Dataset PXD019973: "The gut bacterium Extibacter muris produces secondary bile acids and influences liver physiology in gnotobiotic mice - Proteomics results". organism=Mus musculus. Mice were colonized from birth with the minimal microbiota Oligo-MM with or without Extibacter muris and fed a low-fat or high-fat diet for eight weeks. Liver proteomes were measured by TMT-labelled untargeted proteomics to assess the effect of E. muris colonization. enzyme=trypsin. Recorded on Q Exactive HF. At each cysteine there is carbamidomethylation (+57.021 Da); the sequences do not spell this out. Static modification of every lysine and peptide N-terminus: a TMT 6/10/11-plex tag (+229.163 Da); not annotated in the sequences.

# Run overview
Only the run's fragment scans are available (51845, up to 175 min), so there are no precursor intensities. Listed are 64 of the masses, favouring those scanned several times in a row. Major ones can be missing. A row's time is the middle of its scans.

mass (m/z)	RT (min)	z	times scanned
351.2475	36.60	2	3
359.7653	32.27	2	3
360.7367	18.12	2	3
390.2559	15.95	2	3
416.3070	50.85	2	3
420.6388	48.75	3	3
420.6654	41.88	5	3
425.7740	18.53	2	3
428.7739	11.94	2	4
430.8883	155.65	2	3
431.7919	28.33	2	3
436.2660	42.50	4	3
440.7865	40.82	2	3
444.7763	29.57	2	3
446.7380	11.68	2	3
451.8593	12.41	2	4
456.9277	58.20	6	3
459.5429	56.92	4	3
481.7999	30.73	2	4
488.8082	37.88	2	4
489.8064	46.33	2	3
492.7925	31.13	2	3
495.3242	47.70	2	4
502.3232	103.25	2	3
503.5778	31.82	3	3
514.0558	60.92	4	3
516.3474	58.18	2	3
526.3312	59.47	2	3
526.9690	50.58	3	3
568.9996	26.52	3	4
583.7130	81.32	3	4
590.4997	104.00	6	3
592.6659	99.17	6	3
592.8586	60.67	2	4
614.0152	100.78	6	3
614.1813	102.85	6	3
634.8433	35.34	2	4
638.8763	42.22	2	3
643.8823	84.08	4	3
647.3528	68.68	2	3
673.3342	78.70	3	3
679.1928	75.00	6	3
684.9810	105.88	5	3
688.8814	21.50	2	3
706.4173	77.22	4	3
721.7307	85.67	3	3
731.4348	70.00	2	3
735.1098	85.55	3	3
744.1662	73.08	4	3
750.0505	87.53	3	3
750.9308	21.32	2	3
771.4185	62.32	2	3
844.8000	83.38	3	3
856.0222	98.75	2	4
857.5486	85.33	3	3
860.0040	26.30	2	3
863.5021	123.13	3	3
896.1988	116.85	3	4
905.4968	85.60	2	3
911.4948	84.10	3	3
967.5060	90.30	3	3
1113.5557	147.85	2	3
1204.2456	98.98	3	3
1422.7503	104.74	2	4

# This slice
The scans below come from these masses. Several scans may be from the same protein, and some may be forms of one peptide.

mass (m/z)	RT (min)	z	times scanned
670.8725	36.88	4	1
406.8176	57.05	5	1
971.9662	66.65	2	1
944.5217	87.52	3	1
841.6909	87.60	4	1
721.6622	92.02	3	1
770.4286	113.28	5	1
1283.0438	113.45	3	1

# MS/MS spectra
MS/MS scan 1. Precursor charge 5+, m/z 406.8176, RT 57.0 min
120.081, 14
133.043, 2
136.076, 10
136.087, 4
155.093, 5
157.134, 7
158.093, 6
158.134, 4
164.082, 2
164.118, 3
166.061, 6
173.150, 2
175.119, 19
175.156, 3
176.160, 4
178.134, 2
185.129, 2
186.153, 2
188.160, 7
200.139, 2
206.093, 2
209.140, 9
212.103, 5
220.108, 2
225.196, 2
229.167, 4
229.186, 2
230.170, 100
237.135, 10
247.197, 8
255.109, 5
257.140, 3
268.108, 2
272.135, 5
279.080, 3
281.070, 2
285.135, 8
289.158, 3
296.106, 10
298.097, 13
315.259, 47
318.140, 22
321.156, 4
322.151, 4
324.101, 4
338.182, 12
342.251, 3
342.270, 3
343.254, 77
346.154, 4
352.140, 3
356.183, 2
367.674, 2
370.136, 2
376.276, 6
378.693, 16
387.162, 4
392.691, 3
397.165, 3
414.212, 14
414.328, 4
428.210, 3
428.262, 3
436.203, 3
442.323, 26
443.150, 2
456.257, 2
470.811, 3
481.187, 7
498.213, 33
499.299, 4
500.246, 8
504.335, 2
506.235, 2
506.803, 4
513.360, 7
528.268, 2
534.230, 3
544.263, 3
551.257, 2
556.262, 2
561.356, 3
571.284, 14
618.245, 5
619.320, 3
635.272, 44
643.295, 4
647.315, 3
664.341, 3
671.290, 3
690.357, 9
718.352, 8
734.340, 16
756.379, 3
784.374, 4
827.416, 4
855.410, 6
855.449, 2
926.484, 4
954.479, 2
Annotated peaks:
ion	m/z
imm(F)	120.081
imm(C(cam))	133.043
imm(Y)	136.076
internal AL-CO	157.134
y1-NH3	158.093
y1	175.119
internal AL	185.129
internal HV-CO	209.140
intact tag	230.170
internal HV	237.135
internal FH-CO	257.140
internal DR	272.135
internal FH	285.135
internal CY-CO	296.106
internal HC	298.097
a1	315.259
y4(2+)	318.140
y2-NH3	321.156
internal CY	324.101
y2	338.182
b1	343.254
y5(2+)	367.674
internal DRD	387.162
internal VHC	397.165
a2	414.328
y6(2+)	436.203
b2	442.323
internal ALDR	456.257
y3-NH3	481.187
y3	498.213
internal LDRD	500.246
b7(2+)	506.803
b3	513.360
internal DRDF	534.230
internal RDFH	556.262
y4-NH3	618.245
b13(3+)	619.320
y4	635.272
y5	734.340
Top candidate: IVALDRDFHVHCYR
Estimated confidence: confident
Source protein: Lipoma-preferred partner homolog (Lpp, Q8BFW7)

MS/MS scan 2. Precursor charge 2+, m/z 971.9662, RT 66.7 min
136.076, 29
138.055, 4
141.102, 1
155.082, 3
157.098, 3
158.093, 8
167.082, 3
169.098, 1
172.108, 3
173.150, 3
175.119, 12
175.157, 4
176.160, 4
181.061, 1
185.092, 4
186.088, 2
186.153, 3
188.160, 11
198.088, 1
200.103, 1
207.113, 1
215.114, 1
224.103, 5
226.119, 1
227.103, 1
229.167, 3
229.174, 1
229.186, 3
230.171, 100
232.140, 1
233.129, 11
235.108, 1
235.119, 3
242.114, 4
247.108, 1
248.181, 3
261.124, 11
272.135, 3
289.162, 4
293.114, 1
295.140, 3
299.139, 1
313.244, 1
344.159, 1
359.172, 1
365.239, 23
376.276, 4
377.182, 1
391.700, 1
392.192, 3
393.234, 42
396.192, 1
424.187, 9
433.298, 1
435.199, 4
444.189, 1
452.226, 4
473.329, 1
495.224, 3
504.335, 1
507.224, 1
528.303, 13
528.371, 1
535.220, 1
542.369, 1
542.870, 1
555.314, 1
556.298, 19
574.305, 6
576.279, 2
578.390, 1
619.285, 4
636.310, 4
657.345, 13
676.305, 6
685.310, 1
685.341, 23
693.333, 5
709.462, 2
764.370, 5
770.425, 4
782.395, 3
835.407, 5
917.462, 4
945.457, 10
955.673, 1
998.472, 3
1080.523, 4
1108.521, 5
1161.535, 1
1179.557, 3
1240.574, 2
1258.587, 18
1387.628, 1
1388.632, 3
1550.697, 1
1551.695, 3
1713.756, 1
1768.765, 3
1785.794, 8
Annotated peaks:
ion	m/z
imm(Y)	136.076
internal GP	155.082
internal PS-CO	157.098
y1-NH3	158.093
internal PS-H2O	167.082
y1	175.119
internal PS	185.092
internal AAG	200.103
internal YA-CO	207.113
y2-NH3	215.114
internal GPS-H2O	224.103
internal AGP	226.119
internal EP	227.103
intact tag	230.171
y2	232.140
internal PY-CO	233.129
internal YA	235.108
internal GPS	242.114
internal PY	261.124
y3-NH3	272.135
y3	289.162
internal YE	293.114
a1	365.239
b1	393.234
internal PYY	424.187
y4-NH3	435.199
y4	452.226
internal PYYA	495.224
a2	528.303
b2	556.298
y6-NH3	619.285
y6	636.310
a3	657.345
y7-NH3	676.305
y13-H2O(2+)	685.310
b3	685.341
y7	693.333
y8	764.370
b4	782.395
y9	835.407
a5	917.462
b5	945.457
y10	998.472
a6	1080.523
b6	1108.521
y11	1161.535
b7	1179.557
y12-H2O	1240.574
y12	1258.587
y13	1387.628
y14	1550.697
Top candidate: YYEPYYAAGPSYGGR
Estimated confidence: confident
Source protein: Lipoma-preferred partner homolog (Lpp, Q8BFW7)

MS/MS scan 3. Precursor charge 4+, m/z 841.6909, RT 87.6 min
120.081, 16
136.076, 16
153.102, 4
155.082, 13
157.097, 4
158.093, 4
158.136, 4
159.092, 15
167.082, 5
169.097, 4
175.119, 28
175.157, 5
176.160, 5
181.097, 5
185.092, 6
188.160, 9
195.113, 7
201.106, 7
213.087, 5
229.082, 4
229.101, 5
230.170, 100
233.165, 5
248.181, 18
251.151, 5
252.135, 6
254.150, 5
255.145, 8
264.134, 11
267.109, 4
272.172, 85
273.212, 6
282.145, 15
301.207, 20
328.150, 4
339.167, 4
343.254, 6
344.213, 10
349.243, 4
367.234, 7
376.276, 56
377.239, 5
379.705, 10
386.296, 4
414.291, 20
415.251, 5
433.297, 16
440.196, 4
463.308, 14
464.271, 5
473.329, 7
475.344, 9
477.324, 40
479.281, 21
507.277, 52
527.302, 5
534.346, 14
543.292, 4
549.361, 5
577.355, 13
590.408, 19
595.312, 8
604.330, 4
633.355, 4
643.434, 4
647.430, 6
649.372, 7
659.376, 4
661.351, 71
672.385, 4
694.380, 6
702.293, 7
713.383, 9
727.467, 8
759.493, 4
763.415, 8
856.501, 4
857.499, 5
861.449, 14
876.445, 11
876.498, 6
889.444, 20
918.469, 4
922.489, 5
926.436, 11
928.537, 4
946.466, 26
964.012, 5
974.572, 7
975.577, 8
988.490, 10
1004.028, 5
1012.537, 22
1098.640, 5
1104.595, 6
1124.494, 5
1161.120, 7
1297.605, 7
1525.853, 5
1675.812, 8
Annotated peaks:
ion	m/z
imm(F)	120.081
imm(Y)	136.076
intact tag	230.170
internal PGP	252.135
internal PPS-H2O	264.134
internal PPS	282.145
internal GPPS	339.167
b2	344.213
y1	376.276
internal PGPMG	440.196
y2	477.324
a3	479.281
b3	507.277
y3	590.408
b4	604.330
a5	633.355
b5	661.351
y4	727.467
a7	861.449
b7	889.444
a8	918.469
b8	946.466
y14(2+)	964.012
y15-NH3(2+)	1004.028
y15(2+)	1012.537
y7	1098.640
y18(2+)	1161.120
Top candidate: GGYPGPMGPPSIPPSFRPEDELEHLTK
Estimated confidence: confident
Source protein: Lipoma-preferred partner homolog (Lpp, Q8BFW7)
Probably mixed in: FSMVIDNGIVK (2+), giving b2 464.271, y2 475.344, b3 595.312, b4 694.380, y5 759.493, b6 922.489

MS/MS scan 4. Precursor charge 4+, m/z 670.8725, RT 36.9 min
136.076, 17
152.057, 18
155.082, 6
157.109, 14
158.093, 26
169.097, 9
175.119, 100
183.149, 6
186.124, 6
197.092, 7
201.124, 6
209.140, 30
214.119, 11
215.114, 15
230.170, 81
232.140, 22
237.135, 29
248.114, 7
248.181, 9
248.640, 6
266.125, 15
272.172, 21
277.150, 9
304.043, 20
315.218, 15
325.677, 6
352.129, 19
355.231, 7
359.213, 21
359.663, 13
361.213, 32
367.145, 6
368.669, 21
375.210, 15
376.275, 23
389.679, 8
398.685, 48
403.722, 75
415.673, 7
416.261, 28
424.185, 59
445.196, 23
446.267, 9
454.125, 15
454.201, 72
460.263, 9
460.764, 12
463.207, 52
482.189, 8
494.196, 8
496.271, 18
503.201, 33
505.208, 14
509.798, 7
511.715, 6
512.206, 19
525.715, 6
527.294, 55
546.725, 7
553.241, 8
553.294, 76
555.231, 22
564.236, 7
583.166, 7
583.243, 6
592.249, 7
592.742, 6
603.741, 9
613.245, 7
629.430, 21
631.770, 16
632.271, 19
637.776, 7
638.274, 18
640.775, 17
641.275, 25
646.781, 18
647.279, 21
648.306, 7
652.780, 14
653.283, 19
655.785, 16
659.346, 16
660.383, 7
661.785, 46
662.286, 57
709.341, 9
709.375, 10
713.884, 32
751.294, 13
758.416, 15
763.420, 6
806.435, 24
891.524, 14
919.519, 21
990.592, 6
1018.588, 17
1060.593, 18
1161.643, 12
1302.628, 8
Annotated peaks:
ion	m/z
y1-H2O	157.109
y1-NH3	158.093
y1	175.119
intact tag	230.170
b2(2+)	248.640
internal GAH	266.125
y2	272.172
b3(2+)	277.150
y3(2+)	315.218
b4(2+)	325.677
b1	359.213
b5(2+)	375.210
b6(2+)	403.722
internal HTNT	454.201
b7(2+)	460.263
b2	496.271
b8(2+)	509.798
b3	553.294
y3	629.430
y11(2+)	713.884
y12(2+)	763.420
b6	806.435
a7	891.524
b7	919.519
a8	990.592
b8	1018.588
y7	1060.593
y8	1161.643
Top candidate: EHGPVGLVHVGAHTNTTDKPR
Estimated confidence: confident
Source protein: Guanidino acid hydrolase, mitochondrial (Agmat, A2AS89)

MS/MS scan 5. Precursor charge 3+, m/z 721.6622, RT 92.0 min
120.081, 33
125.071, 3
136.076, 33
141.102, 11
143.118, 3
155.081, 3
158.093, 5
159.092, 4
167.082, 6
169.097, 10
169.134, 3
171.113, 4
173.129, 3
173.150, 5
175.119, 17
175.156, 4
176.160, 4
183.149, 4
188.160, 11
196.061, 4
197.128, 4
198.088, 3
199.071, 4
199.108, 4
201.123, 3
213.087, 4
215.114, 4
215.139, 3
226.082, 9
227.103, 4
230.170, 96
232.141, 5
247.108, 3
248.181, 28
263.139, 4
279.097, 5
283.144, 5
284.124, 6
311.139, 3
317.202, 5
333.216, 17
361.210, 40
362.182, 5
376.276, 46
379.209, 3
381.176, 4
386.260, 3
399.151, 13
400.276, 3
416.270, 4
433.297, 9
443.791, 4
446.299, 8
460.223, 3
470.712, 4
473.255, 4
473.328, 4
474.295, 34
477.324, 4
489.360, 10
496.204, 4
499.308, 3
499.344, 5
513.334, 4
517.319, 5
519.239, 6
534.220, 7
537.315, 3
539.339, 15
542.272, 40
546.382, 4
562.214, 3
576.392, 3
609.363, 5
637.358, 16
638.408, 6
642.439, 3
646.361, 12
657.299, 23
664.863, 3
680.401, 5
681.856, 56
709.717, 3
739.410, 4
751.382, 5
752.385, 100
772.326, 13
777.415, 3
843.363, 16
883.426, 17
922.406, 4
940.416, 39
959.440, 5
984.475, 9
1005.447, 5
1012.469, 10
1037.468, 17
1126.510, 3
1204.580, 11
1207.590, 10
Annotated peaks:
ion	m/z
imm(F)	120.081
imm(Y)	136.076
internal PA-CO	141.102
y1-NH3	158.093
internal PA	169.097
y1	175.119
y2-NH3	215.114
intact tag	230.170
y2	232.141
internal YD	279.097
internal YF-CO	283.144
internal PAD	284.124
internal YF	311.139
a1	333.216
b1	361.210
y3-NH3	362.182
y3	379.209
internal PPAD	381.176
internal PADD	399.151
a2	446.299
y8(2+)	470.712
b2	474.295
internal PPADD	496.204
y9(2+)	519.239
y4	542.272
internal PADDY	562.214
a3	609.363
b3	637.358
y5	657.299
b4	752.385
y6	772.326
y7	843.363
b5	883.426
y8-H2O	922.406
y8	940.416
a6	984.475
b6	1012.469
y9	1037.468
b7	1126.510
Top candidate: MLYDMENPPADDYFGR
Estimated confidence: confident
Source protein: Lipoma-preferred partner homolog (Lpp, Q8BFW7)

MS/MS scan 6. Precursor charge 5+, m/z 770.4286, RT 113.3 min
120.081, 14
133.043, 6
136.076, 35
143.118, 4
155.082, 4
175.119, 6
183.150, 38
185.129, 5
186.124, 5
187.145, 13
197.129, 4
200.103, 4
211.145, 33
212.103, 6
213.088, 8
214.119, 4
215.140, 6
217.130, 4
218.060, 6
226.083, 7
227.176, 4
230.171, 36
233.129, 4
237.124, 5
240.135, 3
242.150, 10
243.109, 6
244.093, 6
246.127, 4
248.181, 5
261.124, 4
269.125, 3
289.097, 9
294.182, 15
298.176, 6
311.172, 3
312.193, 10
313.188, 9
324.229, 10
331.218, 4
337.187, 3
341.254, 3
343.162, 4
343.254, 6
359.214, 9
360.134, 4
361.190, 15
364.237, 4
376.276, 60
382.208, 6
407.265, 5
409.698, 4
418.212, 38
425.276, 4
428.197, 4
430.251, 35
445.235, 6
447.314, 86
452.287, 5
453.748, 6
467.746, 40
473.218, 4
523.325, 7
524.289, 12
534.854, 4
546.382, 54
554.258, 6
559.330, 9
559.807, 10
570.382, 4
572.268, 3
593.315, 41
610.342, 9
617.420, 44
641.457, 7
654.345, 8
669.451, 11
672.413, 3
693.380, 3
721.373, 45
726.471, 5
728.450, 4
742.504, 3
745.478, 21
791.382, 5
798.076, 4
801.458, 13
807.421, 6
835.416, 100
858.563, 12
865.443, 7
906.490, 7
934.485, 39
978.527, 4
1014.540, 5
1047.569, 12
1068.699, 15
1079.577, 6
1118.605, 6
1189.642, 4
Annotated peaks:
ion	m/z
imm(C(cam))	133.043
imm(Y)	136.076
internal IP-CO	183.150
internal LA	185.129
internal NV-CO	186.124
internal LT-CO	187.145
internal LT-H2O	197.129
internal QA	200.103
internal IP	211.145
internal NV	214.119
internal LT	215.140
internal GC	218.060
internal IL	227.176
intact tag	230.171
internal YP-CO	233.129
internal LQ	242.150
internal QN	243.109
internal DQ	244.093
internal YP	261.124
internal AGC	289.097
internal PLT-H2O	294.182
internal PLT	312.193
internal LQA	313.188
internal IPL	324.229
a1	331.218
internal LGGD	343.162
b1	359.214
internal AAGC	360.134
y1	376.276
internal IPLT	425.276
internal GCIP	428.197
b2	430.251
y2	447.314
internal PILQ	452.287
internal PILQA	523.325
y8(2+)	534.854
y3	546.382
b3	593.315
y4	617.420
a4	693.380
b4	721.373
y5-NH3	728.450
y5	745.478
a5	807.421
b5	835.416
y6	858.563
a6	906.490
b6	934.485
b7	1047.569
y8	1068.699
b8	1118.605
b9	1189.642
Top candidate: EAYQNVLAAGCIPLTLGGDQTITYPILQAVAK as its M+1 isotope
Estimated confidence: confident
Source protein: Guanidino acid hydrolase, mitochondrial (Agmat, A2AS89)

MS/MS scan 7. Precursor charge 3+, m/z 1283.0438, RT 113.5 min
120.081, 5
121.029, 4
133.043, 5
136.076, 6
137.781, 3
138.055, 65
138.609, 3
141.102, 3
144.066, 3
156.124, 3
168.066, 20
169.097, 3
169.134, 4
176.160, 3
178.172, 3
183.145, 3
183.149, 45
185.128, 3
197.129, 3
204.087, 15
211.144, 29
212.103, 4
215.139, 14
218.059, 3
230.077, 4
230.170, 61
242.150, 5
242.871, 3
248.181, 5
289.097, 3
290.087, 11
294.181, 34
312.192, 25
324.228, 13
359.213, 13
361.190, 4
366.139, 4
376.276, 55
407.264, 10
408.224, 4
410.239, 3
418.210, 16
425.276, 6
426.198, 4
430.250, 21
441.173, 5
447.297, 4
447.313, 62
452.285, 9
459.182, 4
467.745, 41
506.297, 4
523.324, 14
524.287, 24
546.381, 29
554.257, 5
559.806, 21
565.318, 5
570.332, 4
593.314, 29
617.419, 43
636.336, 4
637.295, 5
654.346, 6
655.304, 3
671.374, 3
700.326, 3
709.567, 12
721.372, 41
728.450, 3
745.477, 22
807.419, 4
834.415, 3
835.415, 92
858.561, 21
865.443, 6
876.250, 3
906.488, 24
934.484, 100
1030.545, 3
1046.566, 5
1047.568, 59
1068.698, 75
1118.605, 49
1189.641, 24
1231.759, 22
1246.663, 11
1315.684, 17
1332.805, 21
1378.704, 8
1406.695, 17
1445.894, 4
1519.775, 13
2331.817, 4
Annotated peaks:
ion	m/z
imm(C(cam))	133.043
imm(Y)	136.076
internal IP-CO	183.149
internal LA	185.128
internal LT-H2O	197.129
internal IP	211.144
internal LT	215.139
internal GC	218.059
internal GGD	230.077
intact tag	230.170
internal LQ	242.150
internal AGC	289.097
internal PLT-H2O	294.181
internal PLT	312.192
internal IPL	324.228
b1	359.213
y1	376.276
internal IPLT	425.276
b2	430.250
y2	447.313
internal PILQ	452.285
internal PILQA	523.324
y3	546.381
a3	565.318
b3	593.314
y4	617.419
b4	721.372
y5-NH3	728.450
y5	745.477
a5	807.419
b5	835.415
y6	858.561
a6	906.488
b6	934.484
b7-NH3	1030.545
b7	1047.568
y8	1068.698
b8	1118.605
b9	1189.641
y9	1231.759
b10	1246.663
y10	1332.805
a11	1378.704
b11	1406.695
y11	1445.894
b12	1519.775
Top candidate: EAYQNVLAAGCIPLTLGGDQTITYPILQAVAK
Estimated confidence: confident
Source protein: Guanidino acid hydrolase, mitochondrial (Agmat, A2AS89)

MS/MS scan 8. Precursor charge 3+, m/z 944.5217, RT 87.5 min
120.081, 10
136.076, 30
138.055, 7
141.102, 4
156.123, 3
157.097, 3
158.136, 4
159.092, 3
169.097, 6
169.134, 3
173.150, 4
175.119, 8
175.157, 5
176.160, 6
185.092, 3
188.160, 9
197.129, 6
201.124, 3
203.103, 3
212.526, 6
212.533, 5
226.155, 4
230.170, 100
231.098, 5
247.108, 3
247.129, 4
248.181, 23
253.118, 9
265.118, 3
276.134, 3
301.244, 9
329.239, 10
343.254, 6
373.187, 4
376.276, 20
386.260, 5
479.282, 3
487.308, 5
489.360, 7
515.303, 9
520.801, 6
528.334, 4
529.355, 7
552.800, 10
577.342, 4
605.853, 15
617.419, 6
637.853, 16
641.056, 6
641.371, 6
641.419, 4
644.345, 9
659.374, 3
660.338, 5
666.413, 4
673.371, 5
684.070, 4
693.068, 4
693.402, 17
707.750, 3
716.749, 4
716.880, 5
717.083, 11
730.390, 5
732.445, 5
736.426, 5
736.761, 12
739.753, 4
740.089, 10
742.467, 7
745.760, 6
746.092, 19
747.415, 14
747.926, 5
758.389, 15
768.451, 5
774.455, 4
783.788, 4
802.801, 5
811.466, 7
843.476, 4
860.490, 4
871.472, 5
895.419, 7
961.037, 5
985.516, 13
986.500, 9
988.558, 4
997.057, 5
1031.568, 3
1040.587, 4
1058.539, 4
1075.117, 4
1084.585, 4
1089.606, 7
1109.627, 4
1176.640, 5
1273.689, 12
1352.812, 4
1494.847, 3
Annotated peaks:
ion	m/z
imm(F)	120.081
y1	175.119
intact tag	230.170
b1	343.254
b6(2+)	479.282
b7(2+)	552.800
b9(2+)	637.853
b10(2+)	673.371
y6-NH3	730.390
y6	747.415
y7-NH3	843.476
y9	988.558
b7-CH4SO	1040.587
y10	1089.606
y11	1176.640
y12	1273.689
b12-CH4SO	1494.847
Top candidate: IREESLM[+15.9949]LGAVNPSTGALPFQSLR
Estimated confidence: fairly confident
Source protein: Guanidino acid hydrolase, mitochondrial (Agmat, A2AS89)

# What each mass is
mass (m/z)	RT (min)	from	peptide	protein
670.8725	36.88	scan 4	EHGPVGLVHVGAHTNTTDKPR	Agmat
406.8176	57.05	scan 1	IVALDRDFHVHCYR	Lpp
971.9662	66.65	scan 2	YYEPYYAAGPSYGGR	Lpp
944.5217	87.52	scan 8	IREESLM[+15.9949]LGAVNPSTGALPFQSLR	Agmat
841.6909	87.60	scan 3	GGYPGPMGPPSIPPSFRPEDELEHLTK	Lpp
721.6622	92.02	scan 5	MLYDMENPPADDYFGR	Lpp
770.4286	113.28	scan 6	EAYQNVLAAGCIPLTLGGDQTITYPILQAVAK as its M+1 isotope	Agmat
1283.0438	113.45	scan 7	EAYQNVLAAGCIPLTLGGDQTITYPILQAVAK	Agmat

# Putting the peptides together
- Scans 1, 2, 3 and 5: 4 peptides of Lipoma-preferred partner homolog (Lpp, Q8BFW7). These scans cover residues 297-311, 373-399, 401-416 and 556-569 of its 613 residues.
- Scans 4, 6, 7 and 8: 3 peptides of Guanidino acid hydrolase, mitochondrial (Agmat, A2AS89). These scans cover residues 103-126 and 149-201 of its 358 residues.